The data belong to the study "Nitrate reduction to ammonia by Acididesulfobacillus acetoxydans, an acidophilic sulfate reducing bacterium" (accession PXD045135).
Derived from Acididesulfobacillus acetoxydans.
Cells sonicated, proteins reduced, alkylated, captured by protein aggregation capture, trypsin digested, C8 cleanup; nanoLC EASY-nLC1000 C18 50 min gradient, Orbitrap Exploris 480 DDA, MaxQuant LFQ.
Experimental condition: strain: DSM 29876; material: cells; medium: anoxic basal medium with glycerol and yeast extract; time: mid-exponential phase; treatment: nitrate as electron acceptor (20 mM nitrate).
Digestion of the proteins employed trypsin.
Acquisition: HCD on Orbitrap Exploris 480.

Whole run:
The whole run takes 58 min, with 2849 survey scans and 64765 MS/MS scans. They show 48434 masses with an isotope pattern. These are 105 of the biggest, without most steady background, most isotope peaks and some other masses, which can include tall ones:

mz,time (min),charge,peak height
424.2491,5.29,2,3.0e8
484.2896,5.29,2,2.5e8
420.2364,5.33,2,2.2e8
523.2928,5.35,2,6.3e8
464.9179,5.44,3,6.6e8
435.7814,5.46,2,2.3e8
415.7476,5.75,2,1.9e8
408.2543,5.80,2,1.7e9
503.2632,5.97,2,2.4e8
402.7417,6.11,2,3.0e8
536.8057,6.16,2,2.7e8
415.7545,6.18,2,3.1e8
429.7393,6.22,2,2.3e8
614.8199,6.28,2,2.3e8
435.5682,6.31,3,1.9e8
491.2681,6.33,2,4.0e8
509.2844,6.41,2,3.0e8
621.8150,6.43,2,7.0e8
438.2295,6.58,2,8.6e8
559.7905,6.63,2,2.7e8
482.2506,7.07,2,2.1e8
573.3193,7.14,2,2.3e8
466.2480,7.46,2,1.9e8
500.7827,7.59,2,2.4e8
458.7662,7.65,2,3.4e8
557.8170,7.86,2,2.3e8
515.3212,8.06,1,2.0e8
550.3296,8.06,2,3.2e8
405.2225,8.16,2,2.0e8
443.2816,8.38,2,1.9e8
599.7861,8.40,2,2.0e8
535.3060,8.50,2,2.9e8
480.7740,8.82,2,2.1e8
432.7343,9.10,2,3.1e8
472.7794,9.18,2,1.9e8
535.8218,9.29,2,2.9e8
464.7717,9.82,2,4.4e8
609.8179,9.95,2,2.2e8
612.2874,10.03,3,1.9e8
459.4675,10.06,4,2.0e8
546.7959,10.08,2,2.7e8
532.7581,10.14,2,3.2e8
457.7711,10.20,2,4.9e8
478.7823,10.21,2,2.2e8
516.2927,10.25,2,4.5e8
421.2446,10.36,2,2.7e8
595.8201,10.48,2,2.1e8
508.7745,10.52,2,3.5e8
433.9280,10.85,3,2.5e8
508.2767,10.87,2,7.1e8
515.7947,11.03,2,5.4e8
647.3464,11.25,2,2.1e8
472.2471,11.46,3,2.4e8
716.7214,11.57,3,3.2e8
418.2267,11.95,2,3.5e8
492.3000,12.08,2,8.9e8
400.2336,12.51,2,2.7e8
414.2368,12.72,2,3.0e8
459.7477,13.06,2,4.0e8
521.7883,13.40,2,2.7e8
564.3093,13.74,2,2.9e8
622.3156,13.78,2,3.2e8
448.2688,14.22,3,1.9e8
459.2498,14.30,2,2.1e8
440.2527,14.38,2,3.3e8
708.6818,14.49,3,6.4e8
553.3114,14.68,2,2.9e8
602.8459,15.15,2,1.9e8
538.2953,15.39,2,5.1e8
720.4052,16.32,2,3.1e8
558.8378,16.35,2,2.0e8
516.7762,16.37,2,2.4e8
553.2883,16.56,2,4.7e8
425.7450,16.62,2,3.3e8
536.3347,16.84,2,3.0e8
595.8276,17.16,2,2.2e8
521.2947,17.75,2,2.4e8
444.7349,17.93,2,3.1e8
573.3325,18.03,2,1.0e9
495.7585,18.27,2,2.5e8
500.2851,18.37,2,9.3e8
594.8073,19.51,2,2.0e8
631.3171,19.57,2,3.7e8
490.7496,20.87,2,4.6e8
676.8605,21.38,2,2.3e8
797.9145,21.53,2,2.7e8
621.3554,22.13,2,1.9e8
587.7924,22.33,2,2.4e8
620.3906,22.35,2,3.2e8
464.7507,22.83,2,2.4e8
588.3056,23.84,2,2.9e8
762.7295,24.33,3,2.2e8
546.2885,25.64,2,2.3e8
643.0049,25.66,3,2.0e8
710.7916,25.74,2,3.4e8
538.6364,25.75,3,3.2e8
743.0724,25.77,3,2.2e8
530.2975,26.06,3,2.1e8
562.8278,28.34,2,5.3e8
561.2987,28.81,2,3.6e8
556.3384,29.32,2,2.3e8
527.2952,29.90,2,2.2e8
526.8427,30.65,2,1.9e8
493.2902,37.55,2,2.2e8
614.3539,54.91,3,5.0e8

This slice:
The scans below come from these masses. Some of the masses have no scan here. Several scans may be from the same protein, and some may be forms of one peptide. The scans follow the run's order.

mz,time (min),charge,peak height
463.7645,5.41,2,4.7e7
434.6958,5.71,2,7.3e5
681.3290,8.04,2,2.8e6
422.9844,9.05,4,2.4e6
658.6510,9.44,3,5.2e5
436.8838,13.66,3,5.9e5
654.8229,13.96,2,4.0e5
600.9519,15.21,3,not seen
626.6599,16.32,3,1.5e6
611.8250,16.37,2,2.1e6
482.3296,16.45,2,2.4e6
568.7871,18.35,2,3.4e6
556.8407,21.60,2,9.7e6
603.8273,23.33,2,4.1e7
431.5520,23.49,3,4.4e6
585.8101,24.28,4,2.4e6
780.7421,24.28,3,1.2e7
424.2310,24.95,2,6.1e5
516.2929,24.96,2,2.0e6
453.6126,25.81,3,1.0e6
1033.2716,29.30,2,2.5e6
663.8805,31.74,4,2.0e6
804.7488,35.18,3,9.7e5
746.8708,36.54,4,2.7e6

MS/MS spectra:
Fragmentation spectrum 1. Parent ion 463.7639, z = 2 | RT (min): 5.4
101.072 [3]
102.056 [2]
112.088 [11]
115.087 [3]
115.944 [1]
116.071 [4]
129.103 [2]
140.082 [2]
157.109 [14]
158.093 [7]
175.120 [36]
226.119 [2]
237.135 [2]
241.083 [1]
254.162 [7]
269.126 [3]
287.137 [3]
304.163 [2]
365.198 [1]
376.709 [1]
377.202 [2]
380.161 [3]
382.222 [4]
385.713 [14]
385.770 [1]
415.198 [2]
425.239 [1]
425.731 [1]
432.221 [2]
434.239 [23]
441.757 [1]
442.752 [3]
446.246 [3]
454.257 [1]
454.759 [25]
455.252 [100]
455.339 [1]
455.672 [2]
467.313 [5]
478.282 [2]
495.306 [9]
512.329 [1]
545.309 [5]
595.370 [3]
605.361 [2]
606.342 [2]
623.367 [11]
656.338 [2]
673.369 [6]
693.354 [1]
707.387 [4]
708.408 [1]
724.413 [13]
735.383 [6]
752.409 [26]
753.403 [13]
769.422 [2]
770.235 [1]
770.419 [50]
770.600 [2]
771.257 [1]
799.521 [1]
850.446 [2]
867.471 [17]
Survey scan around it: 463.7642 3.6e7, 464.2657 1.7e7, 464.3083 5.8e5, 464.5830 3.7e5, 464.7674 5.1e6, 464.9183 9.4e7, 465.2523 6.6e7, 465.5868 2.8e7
Peptide call: RPQLQER [99%]
Peak annotations:
| m/z | ion |
|---|---|
| 101.07 | immonium Q |
| 102.06 | immonium E |
| 112.09 | immonium R-NH3 |
| 157.11 | y(1)-H2O |
| 158.09 | y(1)-NH3 |
| 175.12 | y(1) |
| 226.12 | int(PQ) |
| 237.14 | b(2)-NH3 |
| 254.16 | b(2) |
| 287.14 | y(2)-NH3 |
| 304.16 | y(2) |
| 365.20 | b(3)-NH3 |
| 376.71 | b(6)++ |
| 377.20 | y(6)-NH3++ |
| 382.22 | b(3) |
| 385.71 | y(6)++ |
| 415.20 | y(3)-NH3 |
| 432.22 | y(3) |
| 454.76 | precursor-H2O++ |
| 455.25 | precursor-NH3++ |
| 467.31 | a(4) |
| 478.28 | b(4)-NH3 |
| 495.31 | b(4) |
| 545.31 | y(4) |
| 595.37 | a(5) |
| 605.36 | b(5)-H2O |
| 606.34 | b(5)-NH3 |
| 623.37 | b(5) |
| 656.34 | y(5)-NH3 |
| 673.37 | y(5) |
| 724.41 | a(6) |
| 735.38 | b(6)-NH3 |
| 752.41 | b(6) |
| 770.42 | y(6) |

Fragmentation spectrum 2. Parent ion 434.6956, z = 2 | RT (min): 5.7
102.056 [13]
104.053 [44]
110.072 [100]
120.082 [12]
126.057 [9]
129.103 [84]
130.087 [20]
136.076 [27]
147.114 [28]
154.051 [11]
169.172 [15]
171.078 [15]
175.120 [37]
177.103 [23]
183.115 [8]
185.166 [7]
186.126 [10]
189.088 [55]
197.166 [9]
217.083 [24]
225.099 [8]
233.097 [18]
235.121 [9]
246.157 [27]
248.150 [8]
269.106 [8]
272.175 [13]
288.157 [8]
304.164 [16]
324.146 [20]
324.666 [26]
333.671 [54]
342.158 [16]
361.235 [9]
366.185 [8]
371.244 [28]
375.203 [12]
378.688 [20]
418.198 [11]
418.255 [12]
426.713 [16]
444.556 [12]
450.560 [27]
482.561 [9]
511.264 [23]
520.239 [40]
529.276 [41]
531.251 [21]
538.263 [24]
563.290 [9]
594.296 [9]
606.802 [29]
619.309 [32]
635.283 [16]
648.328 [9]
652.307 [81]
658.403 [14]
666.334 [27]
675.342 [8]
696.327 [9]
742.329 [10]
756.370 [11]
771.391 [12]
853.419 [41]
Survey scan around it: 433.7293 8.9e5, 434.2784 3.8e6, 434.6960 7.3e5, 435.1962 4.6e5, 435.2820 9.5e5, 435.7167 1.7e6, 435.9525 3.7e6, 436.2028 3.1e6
Peptide call: SENYEAR [99%]
Peak annotations:
| m/z | ion |
|---|---|
| 102.06 | immonium E |
| 136.08 | immonium Y |
| 175.12 | y(1) |
| 189.09 | a(2) |
| 217.08 | b(2) |
| 246.16 | y(2) |
| 375.20 | y(3) |
| 538.26 | y(4) |
| 635.28 | y(5)-NH3 |
| 652.31 | y(5) |

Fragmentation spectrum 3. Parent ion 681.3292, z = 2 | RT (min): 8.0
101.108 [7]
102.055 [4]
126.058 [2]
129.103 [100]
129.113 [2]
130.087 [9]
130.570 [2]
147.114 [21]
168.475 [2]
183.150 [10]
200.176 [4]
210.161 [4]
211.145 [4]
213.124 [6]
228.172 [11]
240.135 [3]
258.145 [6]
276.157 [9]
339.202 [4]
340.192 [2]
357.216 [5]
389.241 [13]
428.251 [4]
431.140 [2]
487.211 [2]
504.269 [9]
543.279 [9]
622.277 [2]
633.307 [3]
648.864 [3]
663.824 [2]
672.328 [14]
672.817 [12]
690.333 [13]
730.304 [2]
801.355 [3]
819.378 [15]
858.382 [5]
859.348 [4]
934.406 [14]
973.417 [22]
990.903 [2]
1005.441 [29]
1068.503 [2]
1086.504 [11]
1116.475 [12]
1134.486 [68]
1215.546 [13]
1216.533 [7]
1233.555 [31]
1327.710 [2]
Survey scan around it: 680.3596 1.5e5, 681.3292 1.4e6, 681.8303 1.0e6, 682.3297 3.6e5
Peptide call: KVEADEGEDLEK [99%]
Peak annotations:
| m/z | ion |
|---|---|
| 101.11 | a(1) |
| 102.06 | immonium E |
| 129.10 | y(1)-H2O |
| 130.09 | y(1)-NH3 |
| 147.11 | y(1) |
| 200.18 | a(2) |
| 210.16 | b(2)-H2O |
| 211.15 | b(2)-NH3 |
| 228.17 | b(2) |
| 258.15 | y(2)-H2O |
| 276.16 | y(2) |
| 339.20 | b(3)-H2O |
| 340.19 | b(3)-NH3 |
| 357.22 | b(3) |
| 389.24 | y(3) |
| 428.25 | b(4) |
| 431.14 | int(DEGE) |
| 487.21 | b(9)++ |
| 504.27 | y(4) |
| 543.28 | b(5) |
| 633.31 | y(5) |
| 672.33 | b(6) |
| 672.82 | precursor-NH3++ |
| 690.33 | y(6) |
| 819.38 | y(7) |
| 858.38 | b(8) |
| 934.41 | y(8) |
| 973.42 | b(9) |
| 1005.44 | y(9) |
| 1086.50 | b(10) |
| 1116.48 | y(10)-H2O |
| 1134.49 | y(10) |
| 1215.55 | b(11) |
| 1216.53 | y(11)-NH3 |
| 1233.56 | y(11) |

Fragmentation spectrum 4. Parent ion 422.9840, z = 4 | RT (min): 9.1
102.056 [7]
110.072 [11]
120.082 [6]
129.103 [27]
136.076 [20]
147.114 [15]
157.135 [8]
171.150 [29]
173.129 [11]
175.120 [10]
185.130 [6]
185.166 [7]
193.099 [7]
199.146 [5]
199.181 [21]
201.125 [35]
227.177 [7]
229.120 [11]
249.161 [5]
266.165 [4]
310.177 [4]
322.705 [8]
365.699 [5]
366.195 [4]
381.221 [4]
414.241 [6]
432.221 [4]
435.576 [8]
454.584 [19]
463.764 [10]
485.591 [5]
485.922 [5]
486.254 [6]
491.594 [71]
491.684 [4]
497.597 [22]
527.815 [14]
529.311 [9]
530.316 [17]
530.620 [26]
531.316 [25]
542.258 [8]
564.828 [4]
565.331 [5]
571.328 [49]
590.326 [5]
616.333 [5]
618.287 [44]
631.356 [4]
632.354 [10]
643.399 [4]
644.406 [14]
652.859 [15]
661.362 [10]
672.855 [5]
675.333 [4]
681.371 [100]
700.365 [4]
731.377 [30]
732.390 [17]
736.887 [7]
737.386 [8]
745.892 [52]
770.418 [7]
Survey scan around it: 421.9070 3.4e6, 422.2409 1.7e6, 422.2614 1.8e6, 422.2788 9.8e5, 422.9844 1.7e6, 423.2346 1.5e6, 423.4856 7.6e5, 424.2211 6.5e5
Compared with scan 1, this peptide measures about 762.39 Da heavier. Shared peaks include that scan's y(1), y(3) and y(6).
Peptide call: VVEGYSKRPQLQER [99%]
Peak annotations:
| m/z | ion |
|---|---|
| 102.06 | immonium E |
| 136.08 | immonium Y |
| 171.15 | a(2) |
| 175.12 | y(1) |
| 199.15 | b(2) |
| 201.13 | int(VE-CO) |
| 229.12 | int(VE) |
| 310.18 | b(3)-H2O |
| 381.22 | y(9)+++ |
| 432.22 | y(3) |
| 435.58 | y(10)+++ |
| 454.58 | y(11)+++ |
| 463.76 | y(7)++ |
| 497.60 | y(12)+++ |
| 527.82 | y(8)++ |
| 530.62 | y(13)+++ |
| 571.33 | y(9)++ |
| 652.86 | y(10)++ |
| 672.86 | y(11)-NH3++ |
| 681.37 | y(11)++ |
| 736.89 | y(12)-H2O++ |
| 737.39 | y(12)-NH3++ |
| 745.89 | y(12)++ |
| 770.42 | y(6) |

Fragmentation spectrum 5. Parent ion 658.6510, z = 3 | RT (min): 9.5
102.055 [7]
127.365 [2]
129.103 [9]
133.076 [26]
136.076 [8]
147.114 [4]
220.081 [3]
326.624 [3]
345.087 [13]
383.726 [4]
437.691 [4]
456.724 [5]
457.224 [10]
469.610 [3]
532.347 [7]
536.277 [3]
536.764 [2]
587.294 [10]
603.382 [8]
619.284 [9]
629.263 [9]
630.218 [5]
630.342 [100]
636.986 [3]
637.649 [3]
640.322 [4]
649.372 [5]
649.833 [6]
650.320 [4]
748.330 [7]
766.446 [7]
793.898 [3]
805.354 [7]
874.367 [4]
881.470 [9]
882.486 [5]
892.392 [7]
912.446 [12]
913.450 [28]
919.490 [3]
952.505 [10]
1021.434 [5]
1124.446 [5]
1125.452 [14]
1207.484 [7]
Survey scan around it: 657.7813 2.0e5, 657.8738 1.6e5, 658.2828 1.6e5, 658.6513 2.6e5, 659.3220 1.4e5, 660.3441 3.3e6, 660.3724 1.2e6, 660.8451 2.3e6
Peptide call: RVSM(ox)EEGSEADYAGSIKK isolated at M+1 [99%]
Peak annotations:
| m/z | ion |
|---|---|
| 102.06 | immonium E |
| 129.10 | y(1)-H2O |
| 136.08 | immonium Y |
| 147.11 | y(1) |
| 383.73 | y(7)++ |
| 437.69 | b(8)-H2O++ |
| 532.35 | y(5) |
| 603.38 | y(6) |
| 619.28 | b(5) |
| 636.99 | precursor-CH4SO+++ |
| 748.33 | b(6) |
| 766.45 | y(7) |
| 805.35 | b(7) |
| 874.37 | b(8)-H2O |
| 881.47 | y(8) |
| 892.39 | b(8) |
| 952.51 | y(9) |
| 1021.43 | b(9) |
| 1207.48 | b(11) |

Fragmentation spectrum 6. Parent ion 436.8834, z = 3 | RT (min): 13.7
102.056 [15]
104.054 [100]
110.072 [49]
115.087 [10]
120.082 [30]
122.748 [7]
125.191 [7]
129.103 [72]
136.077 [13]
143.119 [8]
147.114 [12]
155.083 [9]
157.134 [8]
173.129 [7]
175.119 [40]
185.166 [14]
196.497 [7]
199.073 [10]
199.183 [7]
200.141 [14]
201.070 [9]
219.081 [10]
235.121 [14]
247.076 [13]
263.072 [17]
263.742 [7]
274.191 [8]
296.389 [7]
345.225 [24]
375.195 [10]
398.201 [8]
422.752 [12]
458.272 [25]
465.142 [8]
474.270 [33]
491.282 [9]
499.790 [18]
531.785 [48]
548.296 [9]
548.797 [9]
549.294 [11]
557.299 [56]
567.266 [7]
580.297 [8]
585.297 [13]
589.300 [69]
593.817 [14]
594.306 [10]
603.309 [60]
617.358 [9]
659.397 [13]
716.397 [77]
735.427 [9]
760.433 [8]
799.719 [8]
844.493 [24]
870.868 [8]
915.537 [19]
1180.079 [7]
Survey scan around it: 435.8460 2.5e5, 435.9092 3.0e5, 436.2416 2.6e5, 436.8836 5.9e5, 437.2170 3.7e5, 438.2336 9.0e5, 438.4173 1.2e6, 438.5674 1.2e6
Peptide call: MDM(ox)AKIEEAVR [99%]
Peak annotations:
| m/z | ion |
|---|---|
| 102.06 | immonium E |
| 104.05 | immonium M |
| 175.12 | y(1) |
| 200.14 | int(AK) |
| 219.08 | a(2) |
| 247.08 | b(2) |
| 263.07 | int(DM(ox)) |
| 274.19 | y(2) |
| 345.23 | y(3) |
| 422.75 | y(7)++ |
| 458.27 | y(8)++ |
| 465.14 | b(4) |
| 474.27 | y(4) |
| 499.79 | y(9)-CH4SO++ |
| 531.79 | y(9)++ |
| 557.30 | y(10)-CH4SO++ |
| 580.30 | y(10)-H2O++ |
| 585.30 | y(5)-H2O |
| 589.30 | y(10)++ |
| 603.31 | y(5) |
| 716.40 | y(6) |
| 844.49 | y(7) |
| 915.54 | y(8) |

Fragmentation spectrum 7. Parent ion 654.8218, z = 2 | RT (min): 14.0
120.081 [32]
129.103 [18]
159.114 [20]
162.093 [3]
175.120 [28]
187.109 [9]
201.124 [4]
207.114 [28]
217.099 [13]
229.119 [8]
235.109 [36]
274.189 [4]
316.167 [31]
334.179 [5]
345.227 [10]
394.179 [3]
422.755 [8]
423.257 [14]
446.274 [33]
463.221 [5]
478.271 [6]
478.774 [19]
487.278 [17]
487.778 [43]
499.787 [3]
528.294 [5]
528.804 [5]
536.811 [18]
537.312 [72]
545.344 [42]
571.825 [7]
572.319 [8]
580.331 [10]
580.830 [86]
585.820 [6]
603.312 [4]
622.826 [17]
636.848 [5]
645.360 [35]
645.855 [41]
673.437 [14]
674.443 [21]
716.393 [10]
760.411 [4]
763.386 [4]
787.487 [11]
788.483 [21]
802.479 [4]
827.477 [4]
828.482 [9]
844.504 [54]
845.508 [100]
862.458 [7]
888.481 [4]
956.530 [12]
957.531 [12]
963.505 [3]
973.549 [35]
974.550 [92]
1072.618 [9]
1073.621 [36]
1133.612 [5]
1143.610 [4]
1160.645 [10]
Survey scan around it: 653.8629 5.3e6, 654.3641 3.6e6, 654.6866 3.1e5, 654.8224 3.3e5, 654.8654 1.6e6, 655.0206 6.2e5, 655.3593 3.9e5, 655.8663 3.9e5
Peptide call: M(ox)DMAKIEEAVR [45%] or MDM(ox)AKIEEAVR [40%]
Too few site-determining ions to place the modification firmly.
Peak annotations, taking the likeliest candidate:
| m/z | ion |
|---|---|
| 175.12 | y(1) |
| 274.19 | y(2) |
| 345.23 | y(3) |
| 422.76 | y(7)++ |
| 603.31 | y(5) |
| 622.83 | precursor-CH4SO++ |
| 716.39 | y(6) |
| 827.48 | y(7)-NH3 |
| 844.50 | y(7) |
| 1143.61 | y(10)-H2O |
Another precursor seems to contribute: FSVEGNKVTAVR (2+, m/z 653.86): b(2) 235.11, b(3) 334.18, y(4) 446.27, b(4) 463.22, y(5) 545.34, y(6) 673.44, y(7) 787.49, y(9) 973.55, y(10) 1072.62

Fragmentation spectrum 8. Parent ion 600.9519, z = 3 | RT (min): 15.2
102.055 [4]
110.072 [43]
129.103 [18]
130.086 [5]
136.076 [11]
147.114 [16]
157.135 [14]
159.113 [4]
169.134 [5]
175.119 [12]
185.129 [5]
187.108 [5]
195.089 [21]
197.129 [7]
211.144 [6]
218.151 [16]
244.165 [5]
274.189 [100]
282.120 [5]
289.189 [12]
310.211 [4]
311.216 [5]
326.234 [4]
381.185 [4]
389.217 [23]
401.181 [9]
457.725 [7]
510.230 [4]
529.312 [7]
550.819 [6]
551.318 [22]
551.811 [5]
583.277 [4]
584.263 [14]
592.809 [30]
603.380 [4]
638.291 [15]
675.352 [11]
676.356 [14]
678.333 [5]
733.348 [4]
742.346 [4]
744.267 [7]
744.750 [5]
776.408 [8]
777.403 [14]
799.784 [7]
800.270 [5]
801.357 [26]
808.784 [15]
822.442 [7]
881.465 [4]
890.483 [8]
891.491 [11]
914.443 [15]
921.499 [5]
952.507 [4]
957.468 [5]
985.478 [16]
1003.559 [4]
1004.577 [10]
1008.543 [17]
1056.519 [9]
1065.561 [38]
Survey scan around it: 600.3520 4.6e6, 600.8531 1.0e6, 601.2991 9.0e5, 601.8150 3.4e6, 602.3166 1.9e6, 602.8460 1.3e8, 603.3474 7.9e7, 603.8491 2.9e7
Peptide call: VSMEEGSEADYAGSIKK [90%]
Peak annotations:
| m/z | ion |
|---|---|
| 102.06 | immonium E |
| 129.10 | y(1)-H2O |
| 130.09 | y(1)-NH3 |
| 136.08 | immonium Y |
| 147.11 | y(1) |
| 159.11 | a(2) |
| 187.11 | b(2) |
| 603.38 | y(6) |
| 733.35 | y(14)-H2O++ |
| 742.35 | y(14)++ |
| 881.47 | y(8) |
| 952.51 | y(9) |
Another precursor seems to contribute: HGSVEQYLAAK (2+, m/z 601.81): b(2) 195.09, y(2) 218.15, b(3) 282.12, b(4) 381.19, b(5) 510.23, b(6) 638.29, y(8) 921.50

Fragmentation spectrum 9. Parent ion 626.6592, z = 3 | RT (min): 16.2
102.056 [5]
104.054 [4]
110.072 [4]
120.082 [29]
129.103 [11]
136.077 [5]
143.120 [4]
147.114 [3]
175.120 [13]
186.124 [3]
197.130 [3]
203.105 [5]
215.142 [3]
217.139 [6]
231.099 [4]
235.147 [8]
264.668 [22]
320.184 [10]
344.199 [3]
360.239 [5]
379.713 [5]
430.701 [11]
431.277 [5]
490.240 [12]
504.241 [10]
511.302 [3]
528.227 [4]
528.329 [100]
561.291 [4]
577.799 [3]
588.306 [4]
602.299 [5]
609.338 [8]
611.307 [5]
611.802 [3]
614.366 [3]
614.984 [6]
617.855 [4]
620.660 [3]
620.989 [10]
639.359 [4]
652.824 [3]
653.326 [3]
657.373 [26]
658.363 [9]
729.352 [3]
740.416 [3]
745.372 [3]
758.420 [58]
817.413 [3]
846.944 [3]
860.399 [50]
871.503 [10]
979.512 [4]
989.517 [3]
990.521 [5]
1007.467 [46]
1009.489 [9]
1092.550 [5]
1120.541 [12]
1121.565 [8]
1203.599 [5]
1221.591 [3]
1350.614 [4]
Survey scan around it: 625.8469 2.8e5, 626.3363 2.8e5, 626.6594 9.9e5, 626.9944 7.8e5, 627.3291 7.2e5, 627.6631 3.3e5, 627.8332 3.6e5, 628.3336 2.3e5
Peptide call: MIRQESDFLTEPAGKR [99%]
Peak annotations:
| m/z | ion |
|---|---|
| 102.06 | immonium E |
| 104.05 | immonium M |
| 120.08 | immonium F |
| 175.12 | y(1) |
| 186.12 | int(GK) |
| 197.13 | int(LT-H2O) |
| 203.11 | int(TE-CO) |
| 215.14 | int(LT) |
| 217.14 | a(2) |
| 231.10 | int(TE) |
| 264.67 | y(5)++ |
| 320.18 | y(6)-H2O++ |
| 360.24 | y(3) |
| 379.71 | y(7)++ |
| 430.70 | b(7)++ |
| 431.28 | y(4) |
| 504.24 | b(8)++ |
| 511.30 | y(5)-NH3 |
| 528.33 | y(5) |
| 602.30 | b(10)-H2O++ |
| 611.31 | b(10)++ |
| 620.66 | precursor-H2O+++ |
| 620.99 | precursor-NH3+++ |
| 639.36 | y(6)-H2O |
| 657.37 | y(6) |
| 740.42 | y(7)-H2O |
| 745.37 | b(6) |
| 758.42 | y(7) |
| 817.41 | y(14)++ |
| 860.40 | b(7) |
| 871.50 | y(8) |
| 1007.47 | b(8) |
| 1092.55 | a(9) |
| 1120.54 | b(9) |
| 1203.60 | b(10)-H2O |
| 1221.59 | b(10) |

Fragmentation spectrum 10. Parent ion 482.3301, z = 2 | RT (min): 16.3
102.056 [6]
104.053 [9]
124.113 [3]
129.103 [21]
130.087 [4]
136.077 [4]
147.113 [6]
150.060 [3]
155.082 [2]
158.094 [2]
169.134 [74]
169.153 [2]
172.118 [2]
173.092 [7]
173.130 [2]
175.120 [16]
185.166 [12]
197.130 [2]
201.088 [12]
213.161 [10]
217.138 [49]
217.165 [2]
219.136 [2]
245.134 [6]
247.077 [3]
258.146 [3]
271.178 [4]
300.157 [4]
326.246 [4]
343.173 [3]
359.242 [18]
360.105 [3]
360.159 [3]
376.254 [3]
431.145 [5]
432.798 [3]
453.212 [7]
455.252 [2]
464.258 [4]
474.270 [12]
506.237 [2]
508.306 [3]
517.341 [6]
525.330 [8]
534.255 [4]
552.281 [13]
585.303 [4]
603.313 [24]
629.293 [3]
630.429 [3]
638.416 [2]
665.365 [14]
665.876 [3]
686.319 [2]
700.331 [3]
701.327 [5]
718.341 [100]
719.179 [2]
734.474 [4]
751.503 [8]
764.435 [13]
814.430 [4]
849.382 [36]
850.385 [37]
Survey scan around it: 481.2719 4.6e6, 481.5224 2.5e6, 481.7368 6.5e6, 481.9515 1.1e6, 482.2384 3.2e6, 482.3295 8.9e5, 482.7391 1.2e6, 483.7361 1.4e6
Peptide call: VILLPRPR [90%]
Peak annotations:
| m/z | ion |
|---|---|
| 158.09 | y(1)-NH3 |
| 175.12 | y(1) |
| 185.17 | a(2) |
| 213.16 | b(2) |
| 326.25 | b(3) |
| 376.25 | y(6)++ |
| 432.80 | y(7)++ |
| 508.31 | y(4)-NH3 |
| 525.33 | y(4) |
| 638.42 | y(5) |
| 734.47 | y(6)-NH3 |
| 751.50 | y(6) |
Another precursor seems to contribute: LMDEDALR (2+, m/z 481.74): b(2) 245.13, y(3) 359.24, b(3) 360.16, y(4) 474.27, y(5) 603.31, y(6) 718.34, y(7) 849.38

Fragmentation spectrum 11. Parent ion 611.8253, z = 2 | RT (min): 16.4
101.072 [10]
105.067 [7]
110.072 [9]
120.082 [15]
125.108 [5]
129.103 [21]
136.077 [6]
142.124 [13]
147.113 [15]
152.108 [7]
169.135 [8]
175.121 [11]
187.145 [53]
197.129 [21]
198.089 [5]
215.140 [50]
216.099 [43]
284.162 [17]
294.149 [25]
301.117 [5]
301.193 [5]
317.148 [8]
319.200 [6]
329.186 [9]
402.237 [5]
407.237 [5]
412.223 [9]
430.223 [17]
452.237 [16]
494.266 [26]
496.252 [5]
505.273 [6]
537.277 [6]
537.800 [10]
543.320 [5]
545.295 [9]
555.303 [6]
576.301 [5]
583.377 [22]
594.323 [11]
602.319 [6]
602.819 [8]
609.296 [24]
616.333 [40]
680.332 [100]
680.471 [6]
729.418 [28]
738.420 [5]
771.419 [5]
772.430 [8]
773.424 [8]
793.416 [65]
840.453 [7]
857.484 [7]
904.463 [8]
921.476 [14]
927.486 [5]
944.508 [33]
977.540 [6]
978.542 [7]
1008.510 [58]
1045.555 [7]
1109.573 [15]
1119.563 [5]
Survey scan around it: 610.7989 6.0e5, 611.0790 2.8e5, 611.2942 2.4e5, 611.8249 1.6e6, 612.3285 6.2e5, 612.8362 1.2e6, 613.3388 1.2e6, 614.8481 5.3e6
Peptide call: LTSQIADSIM(ox)K [99%]
Peak annotations:
| m/z | ion |
|---|---|
| 101.07 | immonium Q |
| 129.10 | y(1)-H2O |
| 147.11 | y(1) |
| 187.15 | a(2) |
| 197.13 | b(2)-H2O |
| 198.09 | int(SQ-H2O) |
| 215.14 | b(2) |
| 216.10 | int(SQ) |
| 284.16 | b(3)-H2O |
| 294.15 | y(2) |
| 317.15 | int(TSQ) |
| 329.19 | int(SQI) |
| 407.24 | y(3) |
| 412.22 | b(4)-H2O |
| 452.24 | y(8)-H2O++ |
| 494.27 | y(4) |
| 496.25 | y(9)-NH3++ |
| 543.32 | b(5) |
| 545.30 | y(5)-CH4SO |
| 602.82 | precursor-H2O++ |
| 609.30 | y(5) |
| 616.33 | y(6)-CH4SO |
| 680.33 | y(6) |
| 729.42 | y(7)-CH4SO |
| 793.42 | y(7) |
| 904.46 | y(8)-NH3 |
| 921.48 | y(8) |
| 944.51 | y(9)-CH4SO |
| 1008.51 | y(9) |
| 1045.56 | y(10)-CH4SO |
| 1109.57 | y(10) |

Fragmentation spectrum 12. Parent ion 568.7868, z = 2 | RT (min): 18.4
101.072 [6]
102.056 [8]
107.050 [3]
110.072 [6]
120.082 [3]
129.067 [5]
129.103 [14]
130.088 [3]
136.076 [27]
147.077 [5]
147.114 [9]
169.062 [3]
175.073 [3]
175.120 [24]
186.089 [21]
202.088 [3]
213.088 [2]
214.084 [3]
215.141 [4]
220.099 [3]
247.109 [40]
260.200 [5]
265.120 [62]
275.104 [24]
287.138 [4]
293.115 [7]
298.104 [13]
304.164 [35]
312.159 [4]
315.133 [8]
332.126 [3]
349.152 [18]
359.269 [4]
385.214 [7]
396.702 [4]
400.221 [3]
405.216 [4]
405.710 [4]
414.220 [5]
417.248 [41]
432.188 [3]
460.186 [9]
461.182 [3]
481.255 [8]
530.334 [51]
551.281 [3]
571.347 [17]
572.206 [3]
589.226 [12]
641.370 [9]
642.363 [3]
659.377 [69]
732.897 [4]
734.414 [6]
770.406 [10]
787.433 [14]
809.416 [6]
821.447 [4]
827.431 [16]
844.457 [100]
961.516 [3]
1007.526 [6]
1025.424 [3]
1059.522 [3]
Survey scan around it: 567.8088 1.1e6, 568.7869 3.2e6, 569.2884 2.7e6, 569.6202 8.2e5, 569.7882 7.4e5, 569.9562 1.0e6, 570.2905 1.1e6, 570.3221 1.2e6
Peptide call: EYGQELIER [99%]
Peak annotations:
| m/z | ion |
|---|---|
| 101.07 | immonium Q |
| 102.06 | a(1) |
| 136.08 | immonium Y |
| 175.12 | y(1) |
| 186.09 | int(GQ) |
| 265.12 | a(2) |
| 275.10 | b(2)-H2O |
| 287.14 | y(2)-NH3 |
| 293.12 | b(2) |
| 304.16 | y(2) |
| 315.13 | int(GQE) |
| 332.13 | b(3)-H2O |
| 349.15 | int(YGQ) |
| 385.21 | y(6)-H2O++ |
| 400.22 | y(3)-NH3 |
| 414.22 | y(7)-NH3++ |
| 417.25 | y(3) |
| 460.19 | b(4)-H2O |
| 530.33 | y(4) |
| 589.23 | b(5)-H2O |
| 641.37 | y(5)-H2O |
| 659.38 | y(5) |
| 770.41 | y(6)-NH3 |
| 787.43 | y(6) |
| 827.43 | y(7)-NH3 |
| 844.46 | y(7) |
| 1007.53 | y(8) |

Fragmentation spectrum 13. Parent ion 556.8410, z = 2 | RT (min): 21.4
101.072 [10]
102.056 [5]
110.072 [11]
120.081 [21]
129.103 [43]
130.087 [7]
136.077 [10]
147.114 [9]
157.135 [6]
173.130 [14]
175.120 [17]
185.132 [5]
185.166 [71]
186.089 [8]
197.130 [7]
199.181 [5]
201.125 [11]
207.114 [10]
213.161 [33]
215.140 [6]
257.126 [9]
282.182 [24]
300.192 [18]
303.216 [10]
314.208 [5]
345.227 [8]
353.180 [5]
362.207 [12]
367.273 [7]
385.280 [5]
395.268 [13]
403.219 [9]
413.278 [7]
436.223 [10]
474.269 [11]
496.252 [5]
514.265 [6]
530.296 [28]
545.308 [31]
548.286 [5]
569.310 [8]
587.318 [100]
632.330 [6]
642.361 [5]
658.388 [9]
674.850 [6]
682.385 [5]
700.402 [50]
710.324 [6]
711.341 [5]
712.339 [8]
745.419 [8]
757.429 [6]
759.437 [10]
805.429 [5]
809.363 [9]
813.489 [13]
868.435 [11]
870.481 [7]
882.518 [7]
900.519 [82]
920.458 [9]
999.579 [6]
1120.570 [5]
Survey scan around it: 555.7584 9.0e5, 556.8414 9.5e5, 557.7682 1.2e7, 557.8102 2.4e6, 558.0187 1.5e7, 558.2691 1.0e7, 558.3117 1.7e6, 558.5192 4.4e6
Peptide call: LVSLIGPAGTGK [99%]
Peak annotations:
| m/z | ion |
|---|---|
| 129.10 | y(1)-H2O |
| 130.09 | y(1)-NH3 |
| 147.11 | y(1) |
| 173.13 | int(SL-CO) |
| 185.17 | a(2) |
| 201.13 | int(SL) |
| 213.16 | b(2) |
| 282.18 | b(3)-H2O |
| 300.19 | b(3) |
| 314.21 | int(SLI) |
| 362.21 | y(4) |
| 385.28 | a(4) |
| 395.27 | b(4)-H2O |
| 413.28 | b(4) |
| 530.30 | y(6) |
| 569.31 | y(7)-H2O |
| 587.32 | y(7) |
| 682.39 | y(8)-H2O |
| 700.40 | y(8) |
| 813.49 | y(9) |
| 900.52 | y(10) |
| 999.58 | y(11) |

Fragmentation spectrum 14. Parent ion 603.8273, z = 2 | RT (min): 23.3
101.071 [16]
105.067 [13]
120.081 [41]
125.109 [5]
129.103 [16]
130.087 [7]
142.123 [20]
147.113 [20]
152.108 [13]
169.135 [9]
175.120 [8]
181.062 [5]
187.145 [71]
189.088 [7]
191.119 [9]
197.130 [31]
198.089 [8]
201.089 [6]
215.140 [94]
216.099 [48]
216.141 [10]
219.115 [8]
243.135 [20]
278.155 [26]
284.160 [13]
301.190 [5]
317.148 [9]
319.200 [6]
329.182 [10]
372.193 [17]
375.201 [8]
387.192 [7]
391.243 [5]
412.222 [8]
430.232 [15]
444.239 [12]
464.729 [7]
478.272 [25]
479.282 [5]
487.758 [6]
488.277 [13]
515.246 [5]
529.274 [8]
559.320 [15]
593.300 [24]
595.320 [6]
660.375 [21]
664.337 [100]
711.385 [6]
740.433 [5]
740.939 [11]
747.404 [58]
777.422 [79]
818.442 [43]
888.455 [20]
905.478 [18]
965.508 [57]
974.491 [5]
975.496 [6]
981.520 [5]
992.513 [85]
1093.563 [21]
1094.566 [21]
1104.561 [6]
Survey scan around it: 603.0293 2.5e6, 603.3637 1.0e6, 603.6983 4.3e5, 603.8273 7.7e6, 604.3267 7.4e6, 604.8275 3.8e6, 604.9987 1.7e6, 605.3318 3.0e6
Compared with scan 11, this peptide measures about 16.00 Da lighter. Recurring here: scan 11's b(2) and y(1). Shifted by that mass: that scan's y(2) to 278.16, y(3) to 391.24, y(4) to 478.27, y(5) to 593.30, y(6) to 664.34.
Peptide call: LTSQIADSIMK [99%]
Peak annotations:
| m/z | ion |
|---|---|
| 101.07 | immonium Q |
| 129.10 | y(1)-H2O |
| 130.09 | y(1)-NH3 |
| 147.11 | y(1) |
| 187.15 | a(2) |
| 189.09 | int(TS) |
| 197.13 | b(2)-H2O |
| 198.09 | int(SQ-H2O) |
| 215.14 | b(2) |
| 216.10 | int(SQ) |
| 278.16 | y(2) |
| 284.16 | b(3)-H2O |
| 317.15 | int(TSQ) |
| 329.18 | int(SQI) |
| 387.19 | int(IADS) |
| 391.24 | y(3) |
| 412.22 | b(4)-H2O |
| 430.23 | b(4) |
| 444.24 | y(8)-H2O++ |
| 478.27 | y(4) |
| 487.76 | y(9)-H2O++ |
| 593.30 | y(5) |
| 664.34 | y(6) |
| 777.42 | y(7) |
| 888.46 | y(8)-NH3 |
| 905.48 | y(8) |
| 992.51 | y(9) |
| 1093.56 | y(10) |
| 1094.57 | y(10) isotope |

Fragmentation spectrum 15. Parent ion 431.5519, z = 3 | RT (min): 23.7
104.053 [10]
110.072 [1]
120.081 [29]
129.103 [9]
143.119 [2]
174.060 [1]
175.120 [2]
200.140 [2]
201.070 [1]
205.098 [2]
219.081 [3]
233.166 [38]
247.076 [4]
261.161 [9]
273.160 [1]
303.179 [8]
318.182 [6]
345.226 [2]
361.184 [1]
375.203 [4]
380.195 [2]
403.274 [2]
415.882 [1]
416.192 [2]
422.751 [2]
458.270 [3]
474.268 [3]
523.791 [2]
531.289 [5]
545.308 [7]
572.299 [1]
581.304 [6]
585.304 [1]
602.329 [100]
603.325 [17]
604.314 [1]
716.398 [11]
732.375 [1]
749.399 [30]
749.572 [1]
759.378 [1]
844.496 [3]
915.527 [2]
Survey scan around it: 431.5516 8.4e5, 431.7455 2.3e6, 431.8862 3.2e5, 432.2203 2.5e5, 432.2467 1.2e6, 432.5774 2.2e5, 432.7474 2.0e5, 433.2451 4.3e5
Relative to scan 6, the neutral mass is about 15.99 Da lighter. Shared peaks include that scan's y(1), y(3), y(4), y(6), y(7), y(7)++, y(8) and y(8)++. Shifted by that mass, divided by the ion's charge: scan 6's y(9)++ to 523.79, y(10)++ to 581.30.
Peptide call: MDMAKIEEAVR [99%]
Peak annotations:
| m/z | ion |
|---|---|
| 104.05 | immonium M |
| 175.12 | y(1) |
| 219.08 | a(2) |
| 247.08 | b(2) |
| 345.23 | y(3) |
| 422.75 | y(7)++ |
| 458.27 | y(8)++ |
| 474.27 | y(4) |
| 523.79 | y(9)++ |
| 572.30 | y(10)-H2O++ |
| 581.30 | y(10)++ |
| 585.30 | y(5)-H2O |
| 716.40 | y(6) |
| 844.50 | y(7) |
| 915.53 | y(8) |

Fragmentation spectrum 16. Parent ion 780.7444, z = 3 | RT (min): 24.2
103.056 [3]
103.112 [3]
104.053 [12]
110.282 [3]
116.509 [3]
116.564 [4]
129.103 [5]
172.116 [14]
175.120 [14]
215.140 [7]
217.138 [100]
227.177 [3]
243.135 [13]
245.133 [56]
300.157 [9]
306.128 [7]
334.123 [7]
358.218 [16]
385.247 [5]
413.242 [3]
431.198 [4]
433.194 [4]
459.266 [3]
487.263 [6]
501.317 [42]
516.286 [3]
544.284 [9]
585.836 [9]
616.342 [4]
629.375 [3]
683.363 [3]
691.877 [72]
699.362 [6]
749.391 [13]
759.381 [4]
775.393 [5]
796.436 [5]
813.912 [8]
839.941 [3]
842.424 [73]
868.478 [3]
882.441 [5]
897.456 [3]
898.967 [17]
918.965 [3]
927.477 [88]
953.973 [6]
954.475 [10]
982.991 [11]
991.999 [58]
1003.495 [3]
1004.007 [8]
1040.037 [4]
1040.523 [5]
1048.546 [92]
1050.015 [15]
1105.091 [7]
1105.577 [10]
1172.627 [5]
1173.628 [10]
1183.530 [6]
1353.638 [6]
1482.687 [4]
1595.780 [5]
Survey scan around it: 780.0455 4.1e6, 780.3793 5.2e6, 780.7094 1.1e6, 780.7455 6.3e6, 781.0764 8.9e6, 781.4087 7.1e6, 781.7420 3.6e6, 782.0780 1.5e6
Peptide call: MILEGIGEDPDREGLVDTPKR [90%]
Peak annotations:
| m/z | ion |
|---|---|
| 104.05 | immonium M |
| 175.12 | y(1) |
| 215.14 | int(LE-CO) |
| 217.14 | a(2) |
| 227.18 | int(IL) |
| 243.14 | int(LE) |
| 245.13 | b(2) |
| 300.16 | int(LEG) |
| 358.22 | b(3) |
| 413.24 | int(ILEG) |
| 459.27 | a(4) |
| 487.26 | b(4) |
| 501.32 | y(4) |
| 516.29 | a(5) |
| 544.28 | b(5) |
| 585.84 | y(10)++ |
| 616.34 | y(5) |
| 683.36 | y(12)-NH3++ |
| 691.88 | y(12)++ |
| 699.36 | y(19)+++ |
| 749.39 | y(13)++ |
| 813.91 | y(14)++ |
| 842.42 | y(15)++ |
| 898.97 | y(16)++ |
| 918.97 | y(17)-NH3++ |
| 927.48 | y(17)++ |
| 982.99 | y(18)-H2O++ |
| 992.00 | y(18)++ |
| 1048.55 | y(19)++ |
| 1105.09 | y(20)++ |

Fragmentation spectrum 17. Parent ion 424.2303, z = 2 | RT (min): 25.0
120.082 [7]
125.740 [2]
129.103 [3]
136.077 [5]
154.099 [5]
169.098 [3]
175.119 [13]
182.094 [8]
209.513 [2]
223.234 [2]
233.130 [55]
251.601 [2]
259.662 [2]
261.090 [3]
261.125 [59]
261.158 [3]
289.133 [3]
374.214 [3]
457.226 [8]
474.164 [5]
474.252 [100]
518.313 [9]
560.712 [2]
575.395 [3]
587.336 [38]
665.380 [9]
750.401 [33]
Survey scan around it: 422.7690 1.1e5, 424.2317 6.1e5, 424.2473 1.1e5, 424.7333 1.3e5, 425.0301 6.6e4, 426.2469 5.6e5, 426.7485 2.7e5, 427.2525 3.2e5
Peptide call: PYIPAMR [98%]
Peak annotations:
| m/z | ion |
|---|---|
| 136.08 | immonium Y |
| 169.10 | int(PA) |
| 175.12 | y(1) |
| 233.13 | a(2) |
| 261.13 | b(2) |
| 289.13 | y(2)-NH3 |
| 457.23 | y(4)-NH3 |
| 474.25 | y(4) |
| 587.34 | y(5) |
| 750.40 | y(6) |

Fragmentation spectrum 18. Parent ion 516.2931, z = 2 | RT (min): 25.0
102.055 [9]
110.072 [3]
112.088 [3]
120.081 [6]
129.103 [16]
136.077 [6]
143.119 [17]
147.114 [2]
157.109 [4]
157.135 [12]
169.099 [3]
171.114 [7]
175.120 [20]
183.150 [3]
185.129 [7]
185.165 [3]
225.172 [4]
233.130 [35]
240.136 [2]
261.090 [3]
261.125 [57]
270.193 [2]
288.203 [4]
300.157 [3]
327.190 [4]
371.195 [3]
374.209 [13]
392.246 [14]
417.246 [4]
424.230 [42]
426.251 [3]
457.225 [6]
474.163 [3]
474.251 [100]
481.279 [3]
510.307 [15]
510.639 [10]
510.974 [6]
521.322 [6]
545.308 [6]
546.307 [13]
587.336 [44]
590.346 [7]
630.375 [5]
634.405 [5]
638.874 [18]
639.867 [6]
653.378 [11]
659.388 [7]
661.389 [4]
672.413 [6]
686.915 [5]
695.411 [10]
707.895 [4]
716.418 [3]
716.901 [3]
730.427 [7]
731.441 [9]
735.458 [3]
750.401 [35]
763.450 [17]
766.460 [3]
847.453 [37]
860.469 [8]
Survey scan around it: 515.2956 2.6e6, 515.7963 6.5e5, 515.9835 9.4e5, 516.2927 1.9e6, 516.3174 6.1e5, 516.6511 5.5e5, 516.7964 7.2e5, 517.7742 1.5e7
Against scan 17, this peptide measures about 184.13 Da heavier. The two peak together, so the shorter may have broken off the longer in the ion source. Shared peaks include that scan's y(1), y(4), y(5) and y(6).
Peptide call: LAPYIPAMR [99%]
Peak annotations:
| m/z | ion |
|---|---|
| 112.09 | immonium R-NH3 |
| 136.08 | immonium Y |
| 157.11 | y(1)-H2O |
| 157.14 | a(2) |
| 169.10 | int(AP) |
| 175.12 | y(1) |
| 185.13 | b(2) |
| 233.13 | int(PY-CO) |
| 261.13 | int(PY) |
| 374.21 | int(PYI) |
| 424.23 | y(7)++ |
| 457.23 | y(4)-NH3 |
| 474.25 | y(4) |
| 587.34 | y(5) |
| 750.40 | y(6) |
| 847.45 | y(7) |
Another precursor seems to contribute: GLEALGAEIR (2+, m/z 514.79): b(2) 171.11, y(2) 288.20, b(3) 300.16, b(4) 371.20, y(3) 417.25, y(5) 545.31

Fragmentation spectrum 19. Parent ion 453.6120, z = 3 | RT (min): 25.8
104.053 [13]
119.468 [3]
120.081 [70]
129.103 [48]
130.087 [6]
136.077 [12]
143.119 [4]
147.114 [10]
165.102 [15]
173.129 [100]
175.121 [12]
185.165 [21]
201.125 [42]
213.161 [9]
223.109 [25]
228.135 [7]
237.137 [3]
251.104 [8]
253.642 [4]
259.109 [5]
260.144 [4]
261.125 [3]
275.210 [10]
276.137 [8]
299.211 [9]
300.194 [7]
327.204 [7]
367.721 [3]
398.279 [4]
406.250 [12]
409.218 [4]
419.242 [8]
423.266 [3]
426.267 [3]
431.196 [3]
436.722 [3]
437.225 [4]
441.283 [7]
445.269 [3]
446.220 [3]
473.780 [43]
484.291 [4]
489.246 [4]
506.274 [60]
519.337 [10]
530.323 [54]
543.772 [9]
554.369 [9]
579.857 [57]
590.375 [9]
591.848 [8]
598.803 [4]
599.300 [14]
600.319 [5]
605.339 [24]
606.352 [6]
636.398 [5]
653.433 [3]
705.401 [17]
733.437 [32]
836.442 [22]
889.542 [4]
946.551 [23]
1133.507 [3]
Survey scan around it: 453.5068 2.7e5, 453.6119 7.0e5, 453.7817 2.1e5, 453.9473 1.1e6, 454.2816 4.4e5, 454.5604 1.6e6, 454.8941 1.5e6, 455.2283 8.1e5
Peptide call: SLVLGGVKVPYAR [99%]
Peak annotations:
| m/z | ion |
|---|---|
| 136.08 | immonium Y |
| 173.13 | a(2) |
| 175.12 | y(1) |
| 185.17 | int(LV-CO) |
| 201.13 | b(2) |
| 213.16 | int(LV) |
| 228.14 | int(LGG) |
| 253.64 | y(4)++ |
| 261.13 | int(PY) |
| 300.19 | b(3) |
| 327.20 | int(VLGG) |
| 409.22 | y(3) |
| 445.27 | y(8)++ |
| 473.78 | y(9)++ |
| 489.25 | y(4)-NH3 |
| 506.27 | y(4) |
| 530.32 | y(10)++ |
| 579.86 | y(11)++ |
| 605.34 | y(5) |
| 636.40 | y(12)++ |
| 733.44 | y(6) |
| 946.55 | y(9) |
Another precursor seems to contribute: FQSYMDALMKK (3+, m/z 454.56): y(1) 147.11, y(2) 275.21, b(2) 276.14, y(3) 406.25, y(4) 519.34, y(5) 590.38, y(6) 705.40, y(7) 836.44

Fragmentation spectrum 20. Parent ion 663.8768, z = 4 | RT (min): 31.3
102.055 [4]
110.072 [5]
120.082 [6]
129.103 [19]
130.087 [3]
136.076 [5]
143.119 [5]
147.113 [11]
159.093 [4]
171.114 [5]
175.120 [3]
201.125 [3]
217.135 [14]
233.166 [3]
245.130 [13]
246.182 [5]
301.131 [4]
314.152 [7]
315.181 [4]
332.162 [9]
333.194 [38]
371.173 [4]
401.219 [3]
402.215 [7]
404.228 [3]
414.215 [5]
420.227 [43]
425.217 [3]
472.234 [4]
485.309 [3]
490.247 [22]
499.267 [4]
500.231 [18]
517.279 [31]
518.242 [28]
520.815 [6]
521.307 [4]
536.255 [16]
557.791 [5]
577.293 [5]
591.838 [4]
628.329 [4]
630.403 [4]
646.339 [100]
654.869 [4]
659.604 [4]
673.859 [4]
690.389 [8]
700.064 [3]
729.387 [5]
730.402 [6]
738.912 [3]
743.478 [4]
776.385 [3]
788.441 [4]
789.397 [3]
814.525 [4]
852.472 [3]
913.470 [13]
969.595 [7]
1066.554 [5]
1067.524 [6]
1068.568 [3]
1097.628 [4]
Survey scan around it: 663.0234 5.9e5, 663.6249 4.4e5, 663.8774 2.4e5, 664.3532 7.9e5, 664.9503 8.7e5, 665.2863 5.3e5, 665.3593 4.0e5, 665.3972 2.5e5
Peptide call: unidentified

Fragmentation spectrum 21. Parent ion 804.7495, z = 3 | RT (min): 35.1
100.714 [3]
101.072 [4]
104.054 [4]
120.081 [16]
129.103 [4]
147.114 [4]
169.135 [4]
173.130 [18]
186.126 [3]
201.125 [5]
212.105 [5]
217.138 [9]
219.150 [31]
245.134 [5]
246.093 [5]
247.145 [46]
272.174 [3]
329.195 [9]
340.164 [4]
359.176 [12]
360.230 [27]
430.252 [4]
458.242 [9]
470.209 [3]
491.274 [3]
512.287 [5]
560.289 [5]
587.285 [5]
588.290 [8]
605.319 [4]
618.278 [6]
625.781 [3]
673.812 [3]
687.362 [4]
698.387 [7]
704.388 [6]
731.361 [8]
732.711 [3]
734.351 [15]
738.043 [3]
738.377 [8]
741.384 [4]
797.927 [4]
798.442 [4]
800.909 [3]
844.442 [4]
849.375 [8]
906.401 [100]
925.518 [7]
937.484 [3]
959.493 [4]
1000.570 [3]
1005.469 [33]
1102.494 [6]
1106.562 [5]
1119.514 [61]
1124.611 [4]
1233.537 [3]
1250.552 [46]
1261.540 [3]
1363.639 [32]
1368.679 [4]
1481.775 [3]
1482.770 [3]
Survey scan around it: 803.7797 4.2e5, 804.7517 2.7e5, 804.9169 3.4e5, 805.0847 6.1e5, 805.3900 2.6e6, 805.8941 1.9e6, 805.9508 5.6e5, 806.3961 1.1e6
Peptide call: SIPNQFMIIDEAQNLSVHEVK [90%]
Peak annotations:
| m/z | ion |
|---|---|
| 101.07 | immonium Q |
| 104.05 | immonium M |
| 120.08 | immonium F |
| 129.10 | y(1)-H2O |
| 147.11 | y(1) |
| 173.13 | a(2) |
| 201.13 | b(2) |
| 512.29 | y(4) |
| 687.36 | b(6) |
| 698.39 | y(6) |
| 738.04 | y(19)+++ |
| 738.38 | y(19)+++ isotope |
| 741.38 | y(13)++ |
| 797.93 | y(14)++ |
| 925.52 | y(8) |
| 1106.56 | y(19)++ |
| 1124.61 | y(10) |
| 1368.68 | y(12) |
| 1481.78 | y(13) |
| 1482.77 | y(13) isotope |
Another precursor seems to contribute: FVLMNVGDFEEGPR (2+, m/z 805.39): b(2) 247.15, y(2) 272.17, y(3) 329.20, b(3) 360.23, b(4) 491.27, y(5) 587.29, b(5) 605.32, b(6) 704.39, y(6) 734.35, y(7) 849.38, y(8) 906.40, y(9) 1005.47, y(10) 1119.51, y(11) 1250.55, y(12) 1363.64

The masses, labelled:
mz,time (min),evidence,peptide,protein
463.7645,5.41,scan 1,RPQLQER,folE
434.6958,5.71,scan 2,SENYEAR,ispDF
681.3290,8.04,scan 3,KVEADEGEDLEK,AAA-ATPase-like protein (A0A8S0W7W1)
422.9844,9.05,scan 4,VVEGYSKRPQLQER,folE
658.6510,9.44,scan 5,RVSM(ox)EEGSEADYAGSIKK isolated at M+1,AAA-ATPase-like protein (A0A8S0W7W1)
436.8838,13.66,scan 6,MDM(ox)AKIEEAVR,folE
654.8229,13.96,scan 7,M(ox)DMAKIEEAVR (site uncertain),folE
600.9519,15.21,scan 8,VSMEEGSEADYAGSIKK,AAA-ATPase-like protein (A0A8S0W7W1)
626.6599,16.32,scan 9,MIRQESDFLTEPAGKR,ispDF
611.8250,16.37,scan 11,LTSQIADSIM(ox)K,folE
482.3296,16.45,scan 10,VILLPRPR,AAA-ATPase-like protein (A0A8S0W7W1)
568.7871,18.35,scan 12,EYGQELIER,AAA-ATPase-like protein (A0A8S0W7W1)
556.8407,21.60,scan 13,LVSLIGPAGTGK,PIN domain protein (A0A8S0WWM7)
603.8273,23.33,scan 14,LTSQIADSIMK,folE
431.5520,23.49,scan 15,MDMAKIEEAVR,folE
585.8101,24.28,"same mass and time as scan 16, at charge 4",MILEGIGEDPDREGLVDTPKR,folE
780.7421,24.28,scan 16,MILEGIGEDPDREGLVDTPKR,folE
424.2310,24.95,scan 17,PYIPAMR,ispDF
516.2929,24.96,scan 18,LAPYIPAMR,ispDF
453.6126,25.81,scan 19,SLVLGGVKVPYAR,ispDF
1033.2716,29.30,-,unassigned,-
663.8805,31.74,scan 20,unassigned,-
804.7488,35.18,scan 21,SIPNQFMIIDEAQNLSVHEVK,PIN domain protein (A0A8S0WWM7)
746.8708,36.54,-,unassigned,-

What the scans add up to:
- Scans 1, 4, 6, 7, 11, 14, 15 and 16: 5 peptides of GTP cyclohydrolase 1 (folE, A0A8S0WFR2). These scans cover residues 1-32 and 106-130 of its 188 residues.
- Scans 2, 9, 17, 18 and 19: 5 peptides of Bifunctional enzyme IspD/IspF (ispDF, A0A8S0W1W6). These scans cover residues 283-305, 325-337 and 413-421 of its 477 residues.
- Scans 3, 5, 8, 10 and 12: 5 peptides of AAA-ATPase-like protein (DEACI_1852, A0A8S0W7W1). These scans cover residues 46-53, 149-166, 511-522 and 535-543 of its 574 residues.
- Scans 13 and 21: 2 peptides of PIN domain protein (DEACI_1044, A0A8S0WWM7). These scans cover residues 242-253 and 357-377 of its 444 residues.